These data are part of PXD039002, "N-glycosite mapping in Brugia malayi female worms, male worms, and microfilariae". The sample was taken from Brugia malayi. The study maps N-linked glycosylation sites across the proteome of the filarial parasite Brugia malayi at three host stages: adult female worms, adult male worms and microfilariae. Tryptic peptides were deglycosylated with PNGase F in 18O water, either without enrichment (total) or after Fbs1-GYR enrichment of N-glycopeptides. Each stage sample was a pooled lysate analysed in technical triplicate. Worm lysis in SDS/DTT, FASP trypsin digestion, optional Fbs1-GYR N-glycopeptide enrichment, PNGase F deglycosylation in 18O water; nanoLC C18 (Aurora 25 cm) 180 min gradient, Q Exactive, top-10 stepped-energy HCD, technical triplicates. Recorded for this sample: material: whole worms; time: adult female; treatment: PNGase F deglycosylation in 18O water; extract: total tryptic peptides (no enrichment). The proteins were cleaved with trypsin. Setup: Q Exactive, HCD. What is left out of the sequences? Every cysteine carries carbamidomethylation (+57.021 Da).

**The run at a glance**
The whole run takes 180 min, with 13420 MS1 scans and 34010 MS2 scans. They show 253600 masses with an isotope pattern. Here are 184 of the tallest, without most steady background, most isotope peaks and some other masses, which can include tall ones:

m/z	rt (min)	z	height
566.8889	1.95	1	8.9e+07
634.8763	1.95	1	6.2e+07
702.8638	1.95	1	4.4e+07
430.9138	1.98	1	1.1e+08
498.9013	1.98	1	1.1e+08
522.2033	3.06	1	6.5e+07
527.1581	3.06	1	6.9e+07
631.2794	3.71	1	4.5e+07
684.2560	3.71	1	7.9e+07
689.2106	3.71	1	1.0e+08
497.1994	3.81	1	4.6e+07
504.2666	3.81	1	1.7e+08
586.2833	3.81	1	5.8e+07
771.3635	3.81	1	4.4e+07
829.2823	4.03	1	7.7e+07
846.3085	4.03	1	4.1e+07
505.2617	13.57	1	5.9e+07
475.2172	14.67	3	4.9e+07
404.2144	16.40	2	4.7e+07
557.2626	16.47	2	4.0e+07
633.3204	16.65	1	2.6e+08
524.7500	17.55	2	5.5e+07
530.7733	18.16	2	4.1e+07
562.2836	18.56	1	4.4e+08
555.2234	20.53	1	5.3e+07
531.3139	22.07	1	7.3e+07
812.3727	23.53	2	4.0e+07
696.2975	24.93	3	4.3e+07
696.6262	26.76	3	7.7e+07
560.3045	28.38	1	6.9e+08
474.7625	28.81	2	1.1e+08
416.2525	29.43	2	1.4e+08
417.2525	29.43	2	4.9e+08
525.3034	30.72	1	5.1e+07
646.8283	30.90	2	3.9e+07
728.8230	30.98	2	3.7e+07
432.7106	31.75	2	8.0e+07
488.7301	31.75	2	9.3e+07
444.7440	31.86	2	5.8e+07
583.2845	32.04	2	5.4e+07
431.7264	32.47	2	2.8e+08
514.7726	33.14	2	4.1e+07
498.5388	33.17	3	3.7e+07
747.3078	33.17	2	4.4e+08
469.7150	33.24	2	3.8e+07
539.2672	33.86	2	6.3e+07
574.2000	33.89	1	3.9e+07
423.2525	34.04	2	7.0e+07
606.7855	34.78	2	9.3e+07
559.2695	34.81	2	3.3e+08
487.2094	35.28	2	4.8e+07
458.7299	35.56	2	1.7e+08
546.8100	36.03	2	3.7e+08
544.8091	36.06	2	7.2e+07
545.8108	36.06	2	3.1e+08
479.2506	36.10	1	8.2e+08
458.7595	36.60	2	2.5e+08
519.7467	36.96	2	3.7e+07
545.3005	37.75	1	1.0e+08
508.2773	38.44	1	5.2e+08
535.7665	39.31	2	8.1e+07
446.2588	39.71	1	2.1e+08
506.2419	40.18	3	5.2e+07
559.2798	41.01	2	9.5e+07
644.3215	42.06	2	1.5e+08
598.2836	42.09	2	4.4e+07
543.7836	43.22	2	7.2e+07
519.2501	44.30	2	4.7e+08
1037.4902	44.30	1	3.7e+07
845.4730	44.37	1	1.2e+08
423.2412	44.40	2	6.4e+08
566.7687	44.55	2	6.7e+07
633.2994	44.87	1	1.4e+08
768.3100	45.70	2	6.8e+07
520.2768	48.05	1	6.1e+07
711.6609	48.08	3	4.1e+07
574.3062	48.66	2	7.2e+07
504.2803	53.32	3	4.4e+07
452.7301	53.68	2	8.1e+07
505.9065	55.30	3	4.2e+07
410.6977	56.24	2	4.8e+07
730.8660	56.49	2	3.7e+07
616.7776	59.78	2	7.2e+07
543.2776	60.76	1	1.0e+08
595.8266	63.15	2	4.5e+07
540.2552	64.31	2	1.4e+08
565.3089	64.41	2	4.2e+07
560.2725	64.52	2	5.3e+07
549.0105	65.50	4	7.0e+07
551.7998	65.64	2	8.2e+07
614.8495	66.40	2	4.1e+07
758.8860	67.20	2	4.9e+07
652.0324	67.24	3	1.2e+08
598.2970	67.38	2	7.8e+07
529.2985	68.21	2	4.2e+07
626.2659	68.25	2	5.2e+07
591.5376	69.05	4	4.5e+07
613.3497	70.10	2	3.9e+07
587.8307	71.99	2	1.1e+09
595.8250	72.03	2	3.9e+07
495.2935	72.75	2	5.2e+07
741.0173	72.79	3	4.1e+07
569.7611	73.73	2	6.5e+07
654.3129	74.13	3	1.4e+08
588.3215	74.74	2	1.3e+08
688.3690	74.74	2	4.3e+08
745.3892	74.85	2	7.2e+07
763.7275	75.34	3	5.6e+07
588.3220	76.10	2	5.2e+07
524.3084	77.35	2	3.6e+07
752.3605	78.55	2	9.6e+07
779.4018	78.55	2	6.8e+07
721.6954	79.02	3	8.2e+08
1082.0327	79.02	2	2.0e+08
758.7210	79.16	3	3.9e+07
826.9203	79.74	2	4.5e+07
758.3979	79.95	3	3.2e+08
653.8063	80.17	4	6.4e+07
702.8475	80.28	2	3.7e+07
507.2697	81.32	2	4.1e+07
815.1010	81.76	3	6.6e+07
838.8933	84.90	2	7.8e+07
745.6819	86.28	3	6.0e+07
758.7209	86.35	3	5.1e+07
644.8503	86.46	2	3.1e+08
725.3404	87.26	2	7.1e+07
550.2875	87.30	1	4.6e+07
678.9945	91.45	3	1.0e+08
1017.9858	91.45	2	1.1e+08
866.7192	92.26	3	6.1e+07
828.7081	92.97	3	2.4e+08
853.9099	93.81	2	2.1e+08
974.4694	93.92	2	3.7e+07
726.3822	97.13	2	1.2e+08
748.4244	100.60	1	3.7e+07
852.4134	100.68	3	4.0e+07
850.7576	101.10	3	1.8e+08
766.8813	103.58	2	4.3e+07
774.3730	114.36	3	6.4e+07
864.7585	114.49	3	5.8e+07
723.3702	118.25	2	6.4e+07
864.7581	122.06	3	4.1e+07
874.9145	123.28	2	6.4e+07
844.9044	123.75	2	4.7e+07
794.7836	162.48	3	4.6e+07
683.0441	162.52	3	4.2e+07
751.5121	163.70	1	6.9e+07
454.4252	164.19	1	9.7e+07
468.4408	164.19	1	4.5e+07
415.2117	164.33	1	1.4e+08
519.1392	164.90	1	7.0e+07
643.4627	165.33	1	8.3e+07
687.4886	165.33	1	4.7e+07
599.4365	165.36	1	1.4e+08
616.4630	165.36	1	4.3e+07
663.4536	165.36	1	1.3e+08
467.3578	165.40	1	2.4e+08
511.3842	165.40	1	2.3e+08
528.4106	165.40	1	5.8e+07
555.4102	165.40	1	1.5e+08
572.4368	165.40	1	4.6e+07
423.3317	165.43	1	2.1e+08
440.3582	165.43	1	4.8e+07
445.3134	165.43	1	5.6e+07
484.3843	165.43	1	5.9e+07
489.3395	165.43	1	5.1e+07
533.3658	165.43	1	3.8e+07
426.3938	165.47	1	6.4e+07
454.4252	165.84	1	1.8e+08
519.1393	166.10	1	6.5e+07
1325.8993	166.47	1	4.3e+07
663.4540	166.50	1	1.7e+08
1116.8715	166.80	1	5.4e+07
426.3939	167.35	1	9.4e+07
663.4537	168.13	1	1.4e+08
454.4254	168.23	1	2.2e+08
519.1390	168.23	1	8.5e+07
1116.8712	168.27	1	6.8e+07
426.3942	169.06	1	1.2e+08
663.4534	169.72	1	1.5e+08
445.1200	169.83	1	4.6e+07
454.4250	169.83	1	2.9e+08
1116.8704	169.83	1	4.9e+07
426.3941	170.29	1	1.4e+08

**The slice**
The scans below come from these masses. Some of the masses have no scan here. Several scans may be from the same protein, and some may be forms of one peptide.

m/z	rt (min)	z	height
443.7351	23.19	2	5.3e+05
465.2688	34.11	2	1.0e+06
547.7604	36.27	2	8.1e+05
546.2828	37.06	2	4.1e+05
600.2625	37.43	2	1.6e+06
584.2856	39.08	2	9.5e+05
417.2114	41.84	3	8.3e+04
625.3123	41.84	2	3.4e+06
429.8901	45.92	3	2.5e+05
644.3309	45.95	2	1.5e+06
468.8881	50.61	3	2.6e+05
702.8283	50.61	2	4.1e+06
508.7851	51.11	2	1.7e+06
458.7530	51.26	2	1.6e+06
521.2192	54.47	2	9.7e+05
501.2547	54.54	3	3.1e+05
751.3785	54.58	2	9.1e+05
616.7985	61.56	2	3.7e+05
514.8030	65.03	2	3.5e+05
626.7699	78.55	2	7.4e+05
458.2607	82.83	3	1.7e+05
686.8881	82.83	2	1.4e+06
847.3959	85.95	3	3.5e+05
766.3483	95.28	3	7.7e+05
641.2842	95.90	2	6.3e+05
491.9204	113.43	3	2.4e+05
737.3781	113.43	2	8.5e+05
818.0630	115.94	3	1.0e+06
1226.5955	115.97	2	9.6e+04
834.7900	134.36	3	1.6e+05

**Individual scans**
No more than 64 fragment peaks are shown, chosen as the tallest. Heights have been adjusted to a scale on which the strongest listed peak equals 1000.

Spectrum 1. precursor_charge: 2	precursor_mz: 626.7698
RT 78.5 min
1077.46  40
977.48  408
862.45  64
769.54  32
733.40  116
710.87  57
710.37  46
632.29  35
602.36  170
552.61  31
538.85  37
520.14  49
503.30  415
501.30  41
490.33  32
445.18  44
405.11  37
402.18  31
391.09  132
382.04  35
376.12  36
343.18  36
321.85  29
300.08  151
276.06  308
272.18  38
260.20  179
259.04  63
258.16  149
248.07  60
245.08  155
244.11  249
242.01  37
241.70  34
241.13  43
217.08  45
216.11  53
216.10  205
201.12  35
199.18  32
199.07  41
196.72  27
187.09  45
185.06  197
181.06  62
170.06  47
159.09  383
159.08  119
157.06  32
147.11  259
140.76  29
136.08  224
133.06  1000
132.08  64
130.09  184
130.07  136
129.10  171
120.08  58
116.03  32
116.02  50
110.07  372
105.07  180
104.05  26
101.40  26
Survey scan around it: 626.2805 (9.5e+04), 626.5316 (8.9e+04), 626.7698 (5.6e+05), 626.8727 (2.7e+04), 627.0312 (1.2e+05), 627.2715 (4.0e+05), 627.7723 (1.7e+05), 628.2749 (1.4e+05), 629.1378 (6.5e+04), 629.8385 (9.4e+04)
Fragment matches: M immonium 104.05, y1-H2O 129.10, y1-NH3 130.09, y1 147.11, W immonium 159.09, a2 248.07, y2 260.20, b2 276.06, int VGW 343.18, int DEM 376.12, b3 391.09, int CDE 405.11, y4 503.30, b4 520.14, y5 602.36, y6 733.40, y7 862.45, y8 977.48
Candidate: DCDEMVGWIK
Estimated probability: 99%

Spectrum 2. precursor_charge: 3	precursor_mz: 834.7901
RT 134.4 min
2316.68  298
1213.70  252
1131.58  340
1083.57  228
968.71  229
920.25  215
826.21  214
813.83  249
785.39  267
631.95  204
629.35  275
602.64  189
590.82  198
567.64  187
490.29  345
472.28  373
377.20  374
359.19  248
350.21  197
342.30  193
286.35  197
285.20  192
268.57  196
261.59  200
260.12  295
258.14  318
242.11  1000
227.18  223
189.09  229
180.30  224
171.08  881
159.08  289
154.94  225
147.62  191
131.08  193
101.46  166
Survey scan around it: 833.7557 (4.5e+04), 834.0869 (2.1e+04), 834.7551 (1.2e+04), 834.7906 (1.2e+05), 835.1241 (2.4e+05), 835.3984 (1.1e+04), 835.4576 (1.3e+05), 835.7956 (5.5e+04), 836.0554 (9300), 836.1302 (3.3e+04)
Fragment matches: int SA-CO 131.08, int SA 159.08, b2-H2O 171.08, b2 189.09, int LL 227.18, b3-H2O 242.11, y2-H2O 258.14, b3 260.12, b4 359.19, y3 377.20, b5 472.28, y4 490.29, y10 1131.58, b12 1213.70
Candidate: TSAVLLSDTVLISAEGVNEILTEK
Estimated probability: 90%

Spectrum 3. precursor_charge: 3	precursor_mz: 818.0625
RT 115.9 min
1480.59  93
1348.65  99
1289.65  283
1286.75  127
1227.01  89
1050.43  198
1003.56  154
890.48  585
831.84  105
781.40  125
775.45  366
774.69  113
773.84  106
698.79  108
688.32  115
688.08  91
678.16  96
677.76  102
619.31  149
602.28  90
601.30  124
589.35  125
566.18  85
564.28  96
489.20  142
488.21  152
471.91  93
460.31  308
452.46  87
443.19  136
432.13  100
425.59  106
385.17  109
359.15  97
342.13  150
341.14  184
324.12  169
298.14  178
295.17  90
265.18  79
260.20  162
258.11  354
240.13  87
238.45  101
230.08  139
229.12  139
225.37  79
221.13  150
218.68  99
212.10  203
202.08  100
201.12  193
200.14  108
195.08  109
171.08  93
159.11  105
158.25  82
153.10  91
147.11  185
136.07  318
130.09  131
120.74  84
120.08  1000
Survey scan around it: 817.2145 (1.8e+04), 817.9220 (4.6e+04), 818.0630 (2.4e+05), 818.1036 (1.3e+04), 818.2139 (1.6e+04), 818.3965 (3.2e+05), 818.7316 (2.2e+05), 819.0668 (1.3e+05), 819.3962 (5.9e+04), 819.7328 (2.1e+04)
Fragment matches: F immonium 120.08, y1-NH3 130.09, y1 147.11, int LS 201.12, int SN 202.08, int DL 229.12, int ND 230.08, b2 258.11, y2 260.20, b3-H2O 341.14, b3-NH3 342.13, b3 359.15, int SNDD 432.13, y4 460.31, b4-H2O 488.21, b4-NH3 489.20, y5 589.35, b5-H2O 601.30, b5-NH3 602.28, b5 619.31, b6-H2O 688.32, y7 775.45, y8 890.48, y9 1003.56, b9 1050.43, y12 1289.65
Candidate: QETFLSNDDLGDNLDSVESLIK
Estimated probability: 99%

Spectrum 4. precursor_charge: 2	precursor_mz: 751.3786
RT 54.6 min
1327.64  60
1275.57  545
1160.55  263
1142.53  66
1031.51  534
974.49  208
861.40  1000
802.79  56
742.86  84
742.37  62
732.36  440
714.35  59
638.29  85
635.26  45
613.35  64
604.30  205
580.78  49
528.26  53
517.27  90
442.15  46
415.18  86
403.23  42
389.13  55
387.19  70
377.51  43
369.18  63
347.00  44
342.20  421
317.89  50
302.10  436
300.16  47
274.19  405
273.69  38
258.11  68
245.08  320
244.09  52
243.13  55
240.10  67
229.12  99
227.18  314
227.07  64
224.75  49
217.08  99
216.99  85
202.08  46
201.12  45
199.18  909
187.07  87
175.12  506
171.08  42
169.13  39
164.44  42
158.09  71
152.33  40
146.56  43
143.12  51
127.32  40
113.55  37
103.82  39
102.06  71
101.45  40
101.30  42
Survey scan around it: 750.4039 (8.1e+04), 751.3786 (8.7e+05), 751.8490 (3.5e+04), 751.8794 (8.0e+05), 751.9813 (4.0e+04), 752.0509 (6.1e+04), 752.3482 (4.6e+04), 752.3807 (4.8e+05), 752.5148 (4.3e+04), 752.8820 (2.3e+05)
Fragment matches: E immonium 102.06, y1-NH3 158.09, y1 175.12, int EG 187.07, a2 199.18, int LD-CO 201.12, int SN 202.08, int DE-CO 217.08, int DE-H2O 227.07, b2 227.18, int LD 229.12, int EQ-H2O 240.10, int IE 243.13, int NE 244.09, int DE 245.08, int EQ 258.11, y2 274.19, int EGI 300.16, int DEG 302.10, b3 342.20, y3 403.23, int LDEG 415.18, y4 517.27, b5 528.26, y10^2 580.78, y5 604.30, y11^2 638.29, y6-H2O 714.35, y6 732.36, parent-H2O^2 742.37, parent-NH3^2 742.86, y7 861.40, y8 974.49, y9 1031.51, y10-H2O 1142.53, y10 1160.55, y11 1275.57, b12 1327.64
Candidate: LLDEGIEQSNEVR
Estimated probability: 99%

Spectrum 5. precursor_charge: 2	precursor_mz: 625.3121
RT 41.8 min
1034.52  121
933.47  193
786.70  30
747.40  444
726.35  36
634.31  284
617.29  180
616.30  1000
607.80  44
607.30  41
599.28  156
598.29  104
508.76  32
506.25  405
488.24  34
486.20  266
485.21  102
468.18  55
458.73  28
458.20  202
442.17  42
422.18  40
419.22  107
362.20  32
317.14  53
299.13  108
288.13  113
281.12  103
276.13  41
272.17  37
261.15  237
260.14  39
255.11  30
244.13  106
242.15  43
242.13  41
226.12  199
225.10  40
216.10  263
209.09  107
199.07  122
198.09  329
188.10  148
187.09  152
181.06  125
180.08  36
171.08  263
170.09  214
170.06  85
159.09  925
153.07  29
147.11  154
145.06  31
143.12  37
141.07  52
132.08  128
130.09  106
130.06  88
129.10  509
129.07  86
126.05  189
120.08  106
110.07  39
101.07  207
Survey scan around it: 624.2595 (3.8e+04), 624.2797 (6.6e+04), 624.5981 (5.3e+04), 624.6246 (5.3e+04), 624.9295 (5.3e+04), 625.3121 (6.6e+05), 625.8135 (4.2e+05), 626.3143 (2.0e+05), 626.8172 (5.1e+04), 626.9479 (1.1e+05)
Fragment matches: a1 101.07, y1-H2O 129.10, y1-NH3 130.09, int SG 145.06, y1 147.11, W immonium 159.09, a2 188.10, b2-H2O 198.09, b2-NH3 199.07, b2 216.10, int LQ 242.15, y2-NH3 244.13, int TW-CO 260.14, y2 261.15, int TW 288.13, b3-H2O 299.13, b3 317.14, y3 362.20, y4 419.22, y8-NH3^2 458.73, b4-H2O 485.21, b4-NH3 486.20, y5-H2O 488.24, y5 506.25, y9-H2O^2 508.76, b5-H2O 598.29, b5-NH3 599.28, b5 616.30, y6-NH3 617.29, y6 634.31, b6-H2O 726.35, y7 747.40, y8 933.47, y9 1034.52
Candidate: QSTWLQSGTNK
Estimated probability: 99%

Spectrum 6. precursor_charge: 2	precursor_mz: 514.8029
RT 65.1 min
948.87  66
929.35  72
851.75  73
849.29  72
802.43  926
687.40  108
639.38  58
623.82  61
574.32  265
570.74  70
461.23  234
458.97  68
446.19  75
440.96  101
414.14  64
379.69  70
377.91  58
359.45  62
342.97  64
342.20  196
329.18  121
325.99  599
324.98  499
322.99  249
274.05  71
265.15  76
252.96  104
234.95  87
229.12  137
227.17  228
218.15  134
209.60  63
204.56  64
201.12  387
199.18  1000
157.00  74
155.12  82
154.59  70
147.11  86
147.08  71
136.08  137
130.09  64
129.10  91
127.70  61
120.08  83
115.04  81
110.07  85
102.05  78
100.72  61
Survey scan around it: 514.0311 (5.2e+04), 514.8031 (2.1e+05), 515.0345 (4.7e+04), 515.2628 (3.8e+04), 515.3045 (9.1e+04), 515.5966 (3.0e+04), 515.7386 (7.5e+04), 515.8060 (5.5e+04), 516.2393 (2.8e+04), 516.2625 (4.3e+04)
Fragment matches: y1-H2O 129.10, y1-NH3 130.09, y1 147.11, a2 199.18, y2-NH3 201.12, y2 218.15, b2 227.17, int ID 229.12, y3-NH3 329.18, b3 342.20, y4 461.23, y5 574.32, y6 687.40, y7 802.43
Candidate: IIDIIDQAK
Estimated probability: 99%

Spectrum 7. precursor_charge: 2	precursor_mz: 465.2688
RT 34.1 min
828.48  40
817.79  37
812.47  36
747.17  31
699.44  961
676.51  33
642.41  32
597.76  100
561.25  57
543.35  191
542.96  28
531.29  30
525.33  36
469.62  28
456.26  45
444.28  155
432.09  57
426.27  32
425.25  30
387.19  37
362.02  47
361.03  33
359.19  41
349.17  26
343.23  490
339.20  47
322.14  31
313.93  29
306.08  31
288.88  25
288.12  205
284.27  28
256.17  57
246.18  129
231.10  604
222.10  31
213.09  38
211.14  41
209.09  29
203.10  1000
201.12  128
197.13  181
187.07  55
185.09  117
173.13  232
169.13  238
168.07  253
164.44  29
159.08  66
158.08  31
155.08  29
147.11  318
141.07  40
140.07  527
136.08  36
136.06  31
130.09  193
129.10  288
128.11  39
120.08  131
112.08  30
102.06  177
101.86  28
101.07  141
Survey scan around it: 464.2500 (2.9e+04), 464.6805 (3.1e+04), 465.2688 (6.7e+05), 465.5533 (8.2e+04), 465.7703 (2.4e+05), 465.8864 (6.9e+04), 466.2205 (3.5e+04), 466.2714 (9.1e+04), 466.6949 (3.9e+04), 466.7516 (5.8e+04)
Fragment matches: E immonium 102.06, y1-H2O 129.10, y1-NH3 130.09, y1 147.11, int EG-CO 159.08, int PV-CO 169.13, int VT-CO 173.13, int EG 187.07, int PV 197.13, int VT 201.12, a2 203.10, b2-H2O 213.09, b2 231.10, y2 246.18, int GVV 256.17, b3 288.12, y3 343.23, a4 359.19, b4 387.19, y4-H2O 426.27, y4 444.28, parent-H2O^2 456.26, y5-H2O 525.33, y5 543.35, y6 642.41, y7 699.44, y8 828.48
Candidate: TEGVVTPVK
Estimated probability: 99%

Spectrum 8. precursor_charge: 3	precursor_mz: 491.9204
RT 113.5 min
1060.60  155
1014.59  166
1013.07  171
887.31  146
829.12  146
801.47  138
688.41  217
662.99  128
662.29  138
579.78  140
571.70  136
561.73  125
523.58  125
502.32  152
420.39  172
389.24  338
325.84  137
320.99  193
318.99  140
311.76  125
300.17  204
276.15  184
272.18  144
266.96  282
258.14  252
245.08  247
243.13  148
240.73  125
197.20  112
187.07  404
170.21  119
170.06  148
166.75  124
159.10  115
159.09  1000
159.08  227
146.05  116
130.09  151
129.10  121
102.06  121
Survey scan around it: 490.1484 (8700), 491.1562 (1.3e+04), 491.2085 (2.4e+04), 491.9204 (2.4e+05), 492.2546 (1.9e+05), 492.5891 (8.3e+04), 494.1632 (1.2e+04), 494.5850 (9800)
Fragment matches: E immonium 102.06, y1-H2O 129.10, y1-NH3 130.09, a2 159.08, W immonium 159.09, b2 187.07, y2-H2O 258.14, y2 276.15, y3 389.24, y4 502.32, y5 688.41
Candidate: DADELEIWILEK
Estimated probability: 90%

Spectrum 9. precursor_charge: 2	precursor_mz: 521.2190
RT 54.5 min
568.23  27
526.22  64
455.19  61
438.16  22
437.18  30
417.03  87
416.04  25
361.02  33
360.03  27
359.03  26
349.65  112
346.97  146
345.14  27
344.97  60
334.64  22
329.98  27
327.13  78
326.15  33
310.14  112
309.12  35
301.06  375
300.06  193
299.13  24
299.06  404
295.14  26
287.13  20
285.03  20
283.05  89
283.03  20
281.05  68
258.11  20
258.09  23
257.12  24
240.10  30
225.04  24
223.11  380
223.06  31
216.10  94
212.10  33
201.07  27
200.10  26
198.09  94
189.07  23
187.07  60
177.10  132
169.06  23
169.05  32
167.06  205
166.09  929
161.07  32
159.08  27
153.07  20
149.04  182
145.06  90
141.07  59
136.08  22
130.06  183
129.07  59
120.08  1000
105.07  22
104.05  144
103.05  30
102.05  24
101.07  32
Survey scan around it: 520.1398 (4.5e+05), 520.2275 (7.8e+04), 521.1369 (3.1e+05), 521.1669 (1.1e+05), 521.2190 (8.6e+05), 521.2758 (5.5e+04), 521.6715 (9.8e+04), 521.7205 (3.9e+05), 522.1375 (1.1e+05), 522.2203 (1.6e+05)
Fragment matches: Q immonium 101.07, a1 102.05, M immonium 104.05, F immonium 120.08, int GA 129.07, int SG 145.06, a2 159.08, int GM-CO 161.07, y1 166.09, b2-H2O 169.06, b2 187.07, int GM 189.07, int SQ-H2O 198.09, int QA 200.10, int SQ 216.10, y2 223.11, b3-H2O 240.10, int QAG 257.12, b3 258.11, int ASQ 287.13, y3 310.14, b4-H2O 327.13, b4 345.14, b5-H2O 455.19, b6-H2O 526.22
Candidate: EGASQAGMSGF
Estimated probability: 99%

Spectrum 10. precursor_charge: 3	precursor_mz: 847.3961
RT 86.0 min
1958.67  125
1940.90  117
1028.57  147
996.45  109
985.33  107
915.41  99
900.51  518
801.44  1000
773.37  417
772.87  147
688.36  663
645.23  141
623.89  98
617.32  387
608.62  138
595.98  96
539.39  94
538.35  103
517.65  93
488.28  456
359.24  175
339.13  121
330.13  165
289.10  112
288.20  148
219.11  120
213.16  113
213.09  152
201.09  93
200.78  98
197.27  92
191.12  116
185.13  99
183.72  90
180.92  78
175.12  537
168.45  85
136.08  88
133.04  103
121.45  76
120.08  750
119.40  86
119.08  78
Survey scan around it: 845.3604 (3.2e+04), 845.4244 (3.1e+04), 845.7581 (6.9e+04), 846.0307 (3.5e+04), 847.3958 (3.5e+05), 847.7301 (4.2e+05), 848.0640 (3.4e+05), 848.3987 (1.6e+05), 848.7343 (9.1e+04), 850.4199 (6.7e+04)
Fragment matches: F immonium 120.08, C(cam) immonium 133.04, y1 175.12, int LA 185.13, a2 191.12, int AE 201.09, int PD 213.09, int VL 213.16, b2 219.11, y2 288.20, int CQ 289.10, int AEE 330.13, y3 359.24, y4 488.28, y5 617.32, int PDGSCQ 645.23, y6 688.36, y14^2 772.87, y7 801.44, y8 900.51, y9 1028.57
Candidate: FASSGTLSMNPDGSCQVLAEEAIR
Estimated probability: 90%

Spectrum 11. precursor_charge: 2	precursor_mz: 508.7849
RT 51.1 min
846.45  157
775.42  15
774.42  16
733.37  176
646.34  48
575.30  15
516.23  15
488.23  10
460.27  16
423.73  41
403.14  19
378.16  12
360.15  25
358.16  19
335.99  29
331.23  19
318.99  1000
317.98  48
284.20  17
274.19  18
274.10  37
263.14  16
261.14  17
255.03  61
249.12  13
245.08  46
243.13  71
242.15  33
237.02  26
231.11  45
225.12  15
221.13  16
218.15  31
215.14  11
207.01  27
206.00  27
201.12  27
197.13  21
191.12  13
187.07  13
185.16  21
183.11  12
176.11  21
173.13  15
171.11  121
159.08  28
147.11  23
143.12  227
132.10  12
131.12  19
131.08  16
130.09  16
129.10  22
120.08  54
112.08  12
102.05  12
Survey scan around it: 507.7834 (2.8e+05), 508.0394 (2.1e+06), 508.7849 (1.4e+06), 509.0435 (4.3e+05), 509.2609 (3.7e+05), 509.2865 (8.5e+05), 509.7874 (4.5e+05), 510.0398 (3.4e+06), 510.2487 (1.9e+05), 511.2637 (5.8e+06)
Fragment matches: E immonium 102.05, y1-H2O 129.10, y1-NH3 130.09, a2 143.12, y1 147.11, b2 171.11, y2-NH3 201.12, y2 218.15, int SAD 274.10, b3 284.20, y3 331.23, int DEL 358.16, int SADE 403.14, y8^2 423.73, y4 460.27, y5 575.30, y6 646.34, y7 733.37, y8 846.45
Candidate: AVISADELAK
Estimated probability: 99%

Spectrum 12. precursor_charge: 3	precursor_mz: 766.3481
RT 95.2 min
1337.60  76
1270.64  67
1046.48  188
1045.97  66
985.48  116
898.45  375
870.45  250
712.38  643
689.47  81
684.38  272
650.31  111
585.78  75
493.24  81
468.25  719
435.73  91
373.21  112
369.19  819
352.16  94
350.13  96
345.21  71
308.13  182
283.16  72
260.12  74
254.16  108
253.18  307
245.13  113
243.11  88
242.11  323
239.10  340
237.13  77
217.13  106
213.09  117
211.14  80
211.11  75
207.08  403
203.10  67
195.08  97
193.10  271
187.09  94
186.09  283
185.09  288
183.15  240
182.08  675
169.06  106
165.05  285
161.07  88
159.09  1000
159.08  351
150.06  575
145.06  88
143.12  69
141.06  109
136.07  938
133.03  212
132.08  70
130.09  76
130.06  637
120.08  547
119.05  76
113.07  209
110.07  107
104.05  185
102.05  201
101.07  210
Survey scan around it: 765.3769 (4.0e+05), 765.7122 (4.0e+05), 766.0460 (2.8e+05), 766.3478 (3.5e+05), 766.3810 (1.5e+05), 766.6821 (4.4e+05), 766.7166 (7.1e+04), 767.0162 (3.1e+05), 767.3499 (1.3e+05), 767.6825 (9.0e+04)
Fragment matches: Q immonium 101.07, E immonium 102.05, M immonium 104.05, F immonium 120.08, int TG-H2O 141.06, int SG 145.06, y1 150.06, int TG 159.08, W immonium 159.09, int PD-CO 185.09, int GQ 186.09, y2 207.08, int PD 213.09, int PF-CO 217.13, b2-NH3 237.13, int NQ 243.11, int PF 245.13, b2 254.16, b5^2 283.16, y3 308.13, b3-NH3 352.16, b3 369.19, b4 468.25, b8^2 493.24, b10^2 585.78, b11^2 650.31, a6 684.38, b6 712.38, a7 870.45, b7 898.45, b8 985.48, b18^2 1045.97
Candidate: RPDVPFWSGQETEFANQTGM
Estimated probability: 99%

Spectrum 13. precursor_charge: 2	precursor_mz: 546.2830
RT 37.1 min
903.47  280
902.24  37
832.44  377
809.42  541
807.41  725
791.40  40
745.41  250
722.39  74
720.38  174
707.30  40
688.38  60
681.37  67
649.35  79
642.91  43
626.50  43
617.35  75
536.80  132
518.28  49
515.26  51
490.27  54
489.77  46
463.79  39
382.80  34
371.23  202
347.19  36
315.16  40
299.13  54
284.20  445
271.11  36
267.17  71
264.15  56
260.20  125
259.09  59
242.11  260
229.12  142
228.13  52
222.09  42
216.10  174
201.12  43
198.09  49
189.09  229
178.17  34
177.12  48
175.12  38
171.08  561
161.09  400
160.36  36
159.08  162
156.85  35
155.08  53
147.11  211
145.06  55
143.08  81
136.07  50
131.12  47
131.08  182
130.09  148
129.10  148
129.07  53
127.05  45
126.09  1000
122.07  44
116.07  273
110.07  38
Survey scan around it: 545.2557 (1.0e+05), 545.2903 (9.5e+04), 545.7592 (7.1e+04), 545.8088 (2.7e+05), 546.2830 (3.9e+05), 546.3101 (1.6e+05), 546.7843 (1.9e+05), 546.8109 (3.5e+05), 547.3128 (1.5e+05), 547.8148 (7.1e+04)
Fragment matches: y1-H2O 129.10, y1-NH3 130.09, y1 147.11, a2 161.09, b2-H2O 171.08, b2 189.09, int ASG-H2O 198.09, int ASG 216.10, int GAV 228.13, b3-H2O 242.11, y2 260.20, int SGAV 315.16, y3-H2O 371.23, y4 518.28, y5 617.35, y6 688.38, y7 745.41, y8 832.44, y9 903.47
Candidate: TSASGAVEEIK
Estimated probability: 99%

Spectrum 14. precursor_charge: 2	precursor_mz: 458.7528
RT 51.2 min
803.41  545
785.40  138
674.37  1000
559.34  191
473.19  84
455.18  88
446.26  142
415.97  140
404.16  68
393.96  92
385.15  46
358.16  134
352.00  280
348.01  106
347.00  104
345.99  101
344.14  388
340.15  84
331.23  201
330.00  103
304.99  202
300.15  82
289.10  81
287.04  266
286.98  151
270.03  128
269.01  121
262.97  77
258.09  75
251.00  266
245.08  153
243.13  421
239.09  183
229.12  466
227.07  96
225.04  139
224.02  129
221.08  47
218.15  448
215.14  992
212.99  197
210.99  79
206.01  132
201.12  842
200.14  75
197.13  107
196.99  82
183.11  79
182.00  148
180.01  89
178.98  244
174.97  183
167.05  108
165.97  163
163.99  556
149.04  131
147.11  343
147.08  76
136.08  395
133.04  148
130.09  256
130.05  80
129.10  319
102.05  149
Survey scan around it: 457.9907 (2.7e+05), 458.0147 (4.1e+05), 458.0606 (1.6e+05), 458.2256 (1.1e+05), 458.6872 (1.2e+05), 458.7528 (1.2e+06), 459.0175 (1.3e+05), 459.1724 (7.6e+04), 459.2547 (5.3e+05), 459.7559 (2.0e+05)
Fragment matches: E immonium 102.05, y1-H2O 129.10, y1-NH3 130.09, y1 147.11, y2-H2O 200.14, y2-NH3 201.12, a2 215.14, y2 218.15, int ED-H2O 227.07, int DI 229.12, b2 243.13, int ED 245.08, int DLA 300.15, y3 331.23, b3-H2O 340.15, int DID 344.14, b3 358.16, y4 446.26, int EDID 473.19, y5 559.34, y6 674.37, y7-H2O 785.40, y7 803.41
Candidate: LEDIDLAK
Estimated probability: 99%

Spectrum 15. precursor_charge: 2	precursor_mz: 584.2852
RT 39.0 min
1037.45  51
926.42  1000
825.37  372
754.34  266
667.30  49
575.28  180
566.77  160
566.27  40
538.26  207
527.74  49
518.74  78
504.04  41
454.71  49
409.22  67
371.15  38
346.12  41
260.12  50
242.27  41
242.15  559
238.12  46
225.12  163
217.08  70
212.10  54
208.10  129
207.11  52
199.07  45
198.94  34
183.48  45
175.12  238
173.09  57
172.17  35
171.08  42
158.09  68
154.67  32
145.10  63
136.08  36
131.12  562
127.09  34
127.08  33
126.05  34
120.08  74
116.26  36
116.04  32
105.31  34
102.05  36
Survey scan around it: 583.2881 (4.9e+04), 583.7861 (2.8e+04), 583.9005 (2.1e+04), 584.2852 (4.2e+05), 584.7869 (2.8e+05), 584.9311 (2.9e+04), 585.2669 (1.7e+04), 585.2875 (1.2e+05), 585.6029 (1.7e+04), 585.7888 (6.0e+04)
Fragment matches: E immonium 102.05, F immonium 120.08, int TA-CO 145.10, y1-NH3 158.09, int TA 173.09, y1 175.12, int SE-H2O 199.07, int SE 217.08, b2-NH3 225.12, b2 242.15, int TAS 260.12, int SEE 346.12, y3 409.22, y8-H2O^2 454.71, y9-H2O^2 518.74, y9^2 527.74, y4 538.26, parent-H2O^2 575.28, y5 667.30, y6 754.34, y7 825.37, y8 926.42, y9-NH3 1037.45
Candidate: LQTASEESFR
Estimated probability: 99%

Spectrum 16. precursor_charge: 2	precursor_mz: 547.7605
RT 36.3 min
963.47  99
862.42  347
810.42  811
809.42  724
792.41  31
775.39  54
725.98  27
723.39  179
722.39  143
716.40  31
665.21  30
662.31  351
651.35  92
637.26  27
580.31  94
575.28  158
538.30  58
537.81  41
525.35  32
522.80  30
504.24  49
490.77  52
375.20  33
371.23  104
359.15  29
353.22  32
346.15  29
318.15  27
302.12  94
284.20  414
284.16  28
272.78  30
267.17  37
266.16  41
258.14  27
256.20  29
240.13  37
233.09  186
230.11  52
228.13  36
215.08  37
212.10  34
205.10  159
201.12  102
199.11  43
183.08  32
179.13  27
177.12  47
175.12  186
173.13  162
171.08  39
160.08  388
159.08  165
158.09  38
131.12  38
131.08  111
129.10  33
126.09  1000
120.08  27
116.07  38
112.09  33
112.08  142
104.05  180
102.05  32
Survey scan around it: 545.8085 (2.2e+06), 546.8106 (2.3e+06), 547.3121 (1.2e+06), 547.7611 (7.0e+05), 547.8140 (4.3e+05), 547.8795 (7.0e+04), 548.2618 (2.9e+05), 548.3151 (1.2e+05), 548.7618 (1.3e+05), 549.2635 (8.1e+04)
Fragment matches: E immonium 102.05, M immonium 104.05, R-NH3 immonium 112.09, y1-NH3 158.09, y1 175.12, a2 205.10, b2-H2O 215.08, b2 233.09, b3-H2O 302.12, int SAEA 359.15, y3 375.20, y4 504.24, y5 575.28, y6 662.31, y7 775.39, y8 862.42, y9 963.47
Candidate: MTSLSAEAER
Estimated probability: 99%

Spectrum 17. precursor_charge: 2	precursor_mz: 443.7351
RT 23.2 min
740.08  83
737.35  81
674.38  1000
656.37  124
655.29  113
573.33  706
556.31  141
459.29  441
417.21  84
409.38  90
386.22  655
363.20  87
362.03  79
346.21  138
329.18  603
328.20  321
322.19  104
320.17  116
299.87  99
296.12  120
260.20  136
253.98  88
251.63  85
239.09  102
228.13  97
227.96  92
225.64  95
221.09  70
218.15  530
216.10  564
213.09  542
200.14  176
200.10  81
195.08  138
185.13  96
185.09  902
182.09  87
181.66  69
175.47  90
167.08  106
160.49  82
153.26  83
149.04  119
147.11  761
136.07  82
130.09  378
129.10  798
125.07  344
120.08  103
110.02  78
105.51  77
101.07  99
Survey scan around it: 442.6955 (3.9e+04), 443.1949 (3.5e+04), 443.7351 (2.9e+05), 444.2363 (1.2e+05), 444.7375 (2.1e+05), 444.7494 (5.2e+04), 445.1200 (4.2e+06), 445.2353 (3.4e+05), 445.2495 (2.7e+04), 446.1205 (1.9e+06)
Fragment matches: Q immonium 101.07, y1-H2O 129.10, y1-NH3 130.09, y1 147.11, a2 185.09, b2-H2O 195.08, int QA 200.10, y2-H2O 200.14, b2 213.09, int TN 216.10, y2 218.15, int NL 228.13, b3-H2O 296.12, y3-H2O 328.20, y3-NH3 329.18, y3 346.21, y7^2 386.22, y4 459.29, y5-NH3 556.31, y5 573.33, y6-H2O 656.37, y6 674.38
Candidate: DPTNLQAK
Estimated probability: 99%

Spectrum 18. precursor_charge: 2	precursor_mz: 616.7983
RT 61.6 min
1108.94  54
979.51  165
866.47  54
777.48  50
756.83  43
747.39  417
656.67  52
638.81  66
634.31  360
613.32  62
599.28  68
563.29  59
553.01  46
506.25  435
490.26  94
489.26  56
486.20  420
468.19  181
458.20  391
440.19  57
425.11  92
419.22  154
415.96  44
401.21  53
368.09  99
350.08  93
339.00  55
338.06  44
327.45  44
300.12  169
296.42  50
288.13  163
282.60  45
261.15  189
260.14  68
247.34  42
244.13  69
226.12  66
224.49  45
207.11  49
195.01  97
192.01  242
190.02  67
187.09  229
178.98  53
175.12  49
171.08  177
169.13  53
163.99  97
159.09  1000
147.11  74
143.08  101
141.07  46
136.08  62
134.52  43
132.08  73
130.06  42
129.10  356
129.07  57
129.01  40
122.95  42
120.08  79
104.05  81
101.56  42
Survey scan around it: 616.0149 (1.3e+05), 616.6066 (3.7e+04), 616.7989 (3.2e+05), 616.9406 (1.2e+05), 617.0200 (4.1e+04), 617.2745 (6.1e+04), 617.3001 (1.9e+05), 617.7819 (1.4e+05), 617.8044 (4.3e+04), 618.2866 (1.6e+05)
Compared with scan 5, this peptide measures about 17.03 Da lighter. The peaks in common include scan 5's y1, y2, y4, y5, y6 and y7. Shifted by that mass: scan 5's b3 to 300.12, b5 to 599.28.
Fragment matches: y1-H2O 129.10, y1 147.11, W immonium 159.09, a2 171.08, y2-NH3 244.13, int TW-CO 260.14, y2 261.15, int TW 288.13, b3 300.12, y4-H2O 401.21, y4 419.22, a4 458.20, b4-H2O 468.19, b4 486.20, y5 506.25, b5 599.28, y6 634.31, y7 747.39
Candidate: [Gln->pyro-Glu]-QSTWLQSGTNK
Estimated probability: 99%

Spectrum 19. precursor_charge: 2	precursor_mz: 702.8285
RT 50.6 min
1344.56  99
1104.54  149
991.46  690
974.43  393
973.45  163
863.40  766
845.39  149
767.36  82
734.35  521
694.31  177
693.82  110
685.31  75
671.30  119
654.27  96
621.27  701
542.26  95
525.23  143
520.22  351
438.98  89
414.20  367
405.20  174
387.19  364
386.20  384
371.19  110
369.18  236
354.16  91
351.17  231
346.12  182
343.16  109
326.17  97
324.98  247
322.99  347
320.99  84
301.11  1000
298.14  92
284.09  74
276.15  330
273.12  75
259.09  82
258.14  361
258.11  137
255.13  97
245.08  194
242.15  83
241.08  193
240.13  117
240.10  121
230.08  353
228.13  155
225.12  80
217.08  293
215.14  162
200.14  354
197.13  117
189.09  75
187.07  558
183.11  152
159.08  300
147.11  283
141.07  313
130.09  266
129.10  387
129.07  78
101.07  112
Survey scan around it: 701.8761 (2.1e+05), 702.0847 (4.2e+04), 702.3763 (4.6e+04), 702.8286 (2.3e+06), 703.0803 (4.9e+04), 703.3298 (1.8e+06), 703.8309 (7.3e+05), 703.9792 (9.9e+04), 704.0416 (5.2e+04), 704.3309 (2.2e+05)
Fragment matches: Q immonium 101.07, y1-H2O 129.10, y1-NH3 130.09, y1 147.11, a2 159.08, b2 187.07, int TD-CO 189.09, int IT-H2O 197.13, int NL-CO 200.14, int IT 215.14, int TD 217.08, int NL 228.13, int DN 230.08, int QE-H2O 240.10, int EE-H2O 241.08, int LQ 242.15, int DE 245.08, int QE 258.11, y2-H2O 258.14, int EE 259.09, a3 273.12, y2 276.15, b3-NH3 284.09, b3 301.11, int DNL 343.16, int TDE 346.12, int LQE 371.19, a4 386.20, y3-H2O 387.19, y3 405.20, b4 414.20, y4 520.22, b5-NH3 525.23, b5 542.26, y5 621.27, b6-NH3 654.27, b6 671.30, parent-H2O^2 693.82, parent-NH3^2 694.31, y6 734.35, b7-NH3 767.36, y7-H2O 845.39, y7 863.40, y8-H2O 973.45, y8-NH3 974.43, y8 991.46, y9 1104.54
Candidate: ADNLQEITDEEK
Estimated probability: 99%

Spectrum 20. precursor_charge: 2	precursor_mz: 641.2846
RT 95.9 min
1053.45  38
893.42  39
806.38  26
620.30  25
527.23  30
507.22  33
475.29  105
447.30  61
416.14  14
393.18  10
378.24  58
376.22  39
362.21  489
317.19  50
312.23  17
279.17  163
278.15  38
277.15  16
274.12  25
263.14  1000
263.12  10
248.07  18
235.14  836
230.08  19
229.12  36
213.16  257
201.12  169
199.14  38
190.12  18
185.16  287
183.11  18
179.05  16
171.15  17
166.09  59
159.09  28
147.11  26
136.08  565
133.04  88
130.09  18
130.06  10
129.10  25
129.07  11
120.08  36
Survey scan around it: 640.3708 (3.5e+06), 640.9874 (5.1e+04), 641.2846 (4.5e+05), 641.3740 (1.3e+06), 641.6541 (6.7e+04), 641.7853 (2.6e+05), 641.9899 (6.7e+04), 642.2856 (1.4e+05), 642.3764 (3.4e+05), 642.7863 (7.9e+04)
Fragment matches: y1-H2O 129.10, y1-NH3 130.09, C(cam) immonium 133.04, y1 147.11, W immonium 159.09, a2 201.12, b2 229.12, y2 278.15, y3 393.18, y4 507.22, y8^2 527.23, y5 620.30, y6 806.38, y7 893.42, y8 1053.45
Candidate: DLCSWINDMK
Estimated probability: 90%

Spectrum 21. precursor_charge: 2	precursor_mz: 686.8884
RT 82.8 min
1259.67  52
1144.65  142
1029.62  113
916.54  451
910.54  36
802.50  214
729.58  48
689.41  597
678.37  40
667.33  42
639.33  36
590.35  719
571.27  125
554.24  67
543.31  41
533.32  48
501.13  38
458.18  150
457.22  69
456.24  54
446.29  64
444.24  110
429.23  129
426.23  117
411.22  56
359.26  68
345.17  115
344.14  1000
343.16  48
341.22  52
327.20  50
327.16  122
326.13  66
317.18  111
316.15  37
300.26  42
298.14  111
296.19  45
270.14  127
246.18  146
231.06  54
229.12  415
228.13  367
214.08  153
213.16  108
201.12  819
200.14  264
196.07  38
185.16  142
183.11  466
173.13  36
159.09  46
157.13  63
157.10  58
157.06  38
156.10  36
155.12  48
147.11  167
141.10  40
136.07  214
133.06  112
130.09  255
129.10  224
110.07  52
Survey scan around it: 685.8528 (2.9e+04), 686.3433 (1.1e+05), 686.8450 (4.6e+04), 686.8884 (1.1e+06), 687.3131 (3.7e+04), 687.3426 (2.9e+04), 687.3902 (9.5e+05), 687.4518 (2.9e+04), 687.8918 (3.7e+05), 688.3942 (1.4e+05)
Fragment matches: y1-H2O 129.10, y1-NH3 130.09, y1 147.11, int VG 157.10, int LV-CO 185.16, int IN-CO 200.14, a2 201.12, int LV 213.16, int IN 228.13, b2 229.12, int DD 231.06, y2 246.18, a3 316.15, b3-H2O 326.13, int NLV 327.20, int INL 341.22, int DIN 343.16, b3 344.14, int GSSL 345.17, y3 359.26, a4 429.23, y4 446.29, int DINL 456.24, b4 457.22, int DDIN 458.18, y5 533.32, b5-NH3 554.24, b5 571.27, y6 590.35, b6-NH3 667.33, parent-NH3^2 678.37, y7 689.41, y8 802.50, y9 916.54, y10 1029.62, y11 1144.65, y12 1259.67
Candidate: LDDINLVGSSLVK
Estimated probability: 99%

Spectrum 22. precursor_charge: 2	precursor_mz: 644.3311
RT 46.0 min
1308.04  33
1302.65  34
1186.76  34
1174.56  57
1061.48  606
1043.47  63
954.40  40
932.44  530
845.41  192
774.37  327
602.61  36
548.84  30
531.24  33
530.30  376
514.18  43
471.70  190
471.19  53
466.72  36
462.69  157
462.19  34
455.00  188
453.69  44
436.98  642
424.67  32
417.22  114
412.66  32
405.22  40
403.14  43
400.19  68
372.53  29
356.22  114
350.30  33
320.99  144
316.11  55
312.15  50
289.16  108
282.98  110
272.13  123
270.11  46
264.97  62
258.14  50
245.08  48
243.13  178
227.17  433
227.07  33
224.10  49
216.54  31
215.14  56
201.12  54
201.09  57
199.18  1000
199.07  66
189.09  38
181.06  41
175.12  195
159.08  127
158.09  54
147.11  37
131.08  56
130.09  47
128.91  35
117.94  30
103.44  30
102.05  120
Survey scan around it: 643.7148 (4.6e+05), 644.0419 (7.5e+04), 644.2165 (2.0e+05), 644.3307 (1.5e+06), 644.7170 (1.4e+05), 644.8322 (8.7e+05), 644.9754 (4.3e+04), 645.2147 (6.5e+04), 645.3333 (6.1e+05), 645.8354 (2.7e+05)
Fragment matches: E immonium 102.05, int SA-CO 131.08, y1-NH3 158.09, int SA 159.08, y1 175.12, a2 199.18, int AE 201.09, int LE-CO 215.14, int ED-H2O 227.07, b2 227.17, int LE 243.13, int ED 245.08, y2-NH3 272.13, y2 289.16, int AED 316.11, b3 356.22, y3-NH3 400.19, int SAED 403.14, y3 417.22, y8^2 466.72, y4 530.30, y9^2 531.24, y6 774.37, y7 845.41, y8 932.44, y9-H2O 1043.47, y9 1061.48, y10 1174.56
Candidate: ILESAEDIQNR
Estimated probability: 99%

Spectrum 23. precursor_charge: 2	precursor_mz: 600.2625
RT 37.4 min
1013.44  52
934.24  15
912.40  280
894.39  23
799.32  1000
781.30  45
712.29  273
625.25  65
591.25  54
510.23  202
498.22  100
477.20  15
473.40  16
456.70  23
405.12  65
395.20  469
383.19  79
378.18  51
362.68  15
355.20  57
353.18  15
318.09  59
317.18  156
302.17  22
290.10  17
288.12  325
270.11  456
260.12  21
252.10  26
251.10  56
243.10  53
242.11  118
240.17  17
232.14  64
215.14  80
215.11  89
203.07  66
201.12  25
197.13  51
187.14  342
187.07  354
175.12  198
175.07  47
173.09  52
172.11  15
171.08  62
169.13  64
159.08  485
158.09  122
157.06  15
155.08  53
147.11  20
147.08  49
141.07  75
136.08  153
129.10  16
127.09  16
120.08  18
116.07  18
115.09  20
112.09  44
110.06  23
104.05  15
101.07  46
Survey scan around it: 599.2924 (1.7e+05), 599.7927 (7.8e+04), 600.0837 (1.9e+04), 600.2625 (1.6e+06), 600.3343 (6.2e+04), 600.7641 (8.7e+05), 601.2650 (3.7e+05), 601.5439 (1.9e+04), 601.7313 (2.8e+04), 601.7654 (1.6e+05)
Fragment matches: R-NH3 immonium 112.09, Y immonium 136.08, int SS-CO 147.08, int AT-H2O 155.08, int SS-H2O 157.06, y1-NH3 158.09, a2 159.08, int AT 173.09, int SS 175.07, y1 175.12, b2 187.07, int TL-CO 187.14, int TL-H2O 197.13, int LS 201.12, int SD 203.07, y2-NH3 215.11, int TL 215.14, y2 232.14, a3 260.12, b3-H2O 270.11, b3 288.12, int SSD 290.10, int TLS 302.17, int SDD 318.09, y3-NH3 378.18, b4-H2O 383.19, y3 395.20, int SSDD 405.12, y8^2 456.70, y9-H2O^2 498.22, y4 510.23, parent-H2O^2 591.25, y5 625.25, y6 712.29, y7-H2O 781.30, y7 799.32, y8-H2O 894.39, y8 912.40, y9 1013.44
Candidate: DATLSSDDYGR
Estimated probability: 99%

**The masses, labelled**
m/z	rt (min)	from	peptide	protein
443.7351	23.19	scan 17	DPTNLQAK	Bma-spc-1
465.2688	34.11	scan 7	TEGVVTPVK	Bma-tag-196
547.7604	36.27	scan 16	MTSLSAEAER	Bma-spc-1
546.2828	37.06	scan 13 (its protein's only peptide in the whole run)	TSASGAVEEIK	bma-eif-3.b (rests on one peptide)
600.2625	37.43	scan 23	DATLSSDDYGR	Bma-spc-1
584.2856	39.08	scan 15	LQTASEESFR	Bma-spc-1
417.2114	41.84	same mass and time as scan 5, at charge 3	QSTWLQSGTNK	Bma-clik-1
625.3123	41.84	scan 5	QSTWLQSGTNK	Bma-clik-1
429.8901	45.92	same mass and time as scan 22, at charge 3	ILESAEDIQNR	Bma-spc-1
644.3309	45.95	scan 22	ILESAEDIQNR	Bma-spc-1
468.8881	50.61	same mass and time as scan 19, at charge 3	ADNLQEITDEEK	Bma-clik-1
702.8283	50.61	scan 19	ADNLQEITDEEK	Bma-clik-1
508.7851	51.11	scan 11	AVISADELAK	Bma-spc-1
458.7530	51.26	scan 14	LEDIDLAK	Bm13903 (A0A0H5SA45)
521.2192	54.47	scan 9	EGASQAGMSGF	Bma-clik-1
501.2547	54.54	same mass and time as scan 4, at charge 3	LLDEGIEQSNEVR	Bma-spc-1
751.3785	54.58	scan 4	LLDEGIEQSNEVR	Bma-spc-1
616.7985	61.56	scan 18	[Gln->pyro-Glu]-QSTWLQSGTNK	Bma-clik-1
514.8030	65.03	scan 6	IIDIIDQAK	Bma-spt-16
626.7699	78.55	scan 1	DCDEMVGWIK	Bma-spc-1
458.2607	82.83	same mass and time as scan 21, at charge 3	LDDINLVGSSLVK	Bma-spc-1
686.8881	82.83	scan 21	LDDINLVGSSLVK	Bma-spc-1
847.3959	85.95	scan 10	FASSGTLSMNPDGSCQVLAEEAIR	Bm13903 (A0A0H5SA45)
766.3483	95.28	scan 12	RPDVPFWSGQETEFANQTGM	Bma-clik-1
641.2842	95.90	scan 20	DLCSWINDMK	Bma-spc-1
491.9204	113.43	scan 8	DADELEIWILEK	Bma-spc-1
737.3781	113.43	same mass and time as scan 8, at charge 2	DADELEIWILEK	Bma-spc-1
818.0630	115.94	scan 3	QETFLSNDDLGDNLDSVESLIK	Bma-spc-1
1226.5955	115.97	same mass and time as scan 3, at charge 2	QETFLSNDDLGDNLDSVESLIK	Bma-spc-1
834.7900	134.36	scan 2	TSAVLLSDTVLISAEGVNEILTEK	Bma-spt-16

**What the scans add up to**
- Scans 1, 3, 4, 8, 11, 15, 16, 17, 20, 21, 22 and 23: 12 peptides of BMA-SPC-1 (Bma-spc-1, A0A0H5S2L4). These scans cover residues 25-35, 69-98, 292-302, 328-337, 389-408, 444-456, 503-524, 598-607 and 645-657 of its 2424 residues.
- Scans 2 and 6: 2 peptides of FACT complex subunit (Bma-spt-16, A0A4E9FUN8). These scans cover residues 203-211 and 400-423 of its 1033 residues.
- Scans 5, 9, 12, 18 and 19: 4 peptides of Uncharacterized protein (Bma-clik-1, A0A7I4NMH9). These scans cover residues 133-144, 150-160, 293-303 and 368-387 of its 405 residues.
- Scans 10 and 14: 2 peptides of Bm13903 (Bm13903, A0A0H5SA45). These scans cover residues 158-189 of its 232 residues.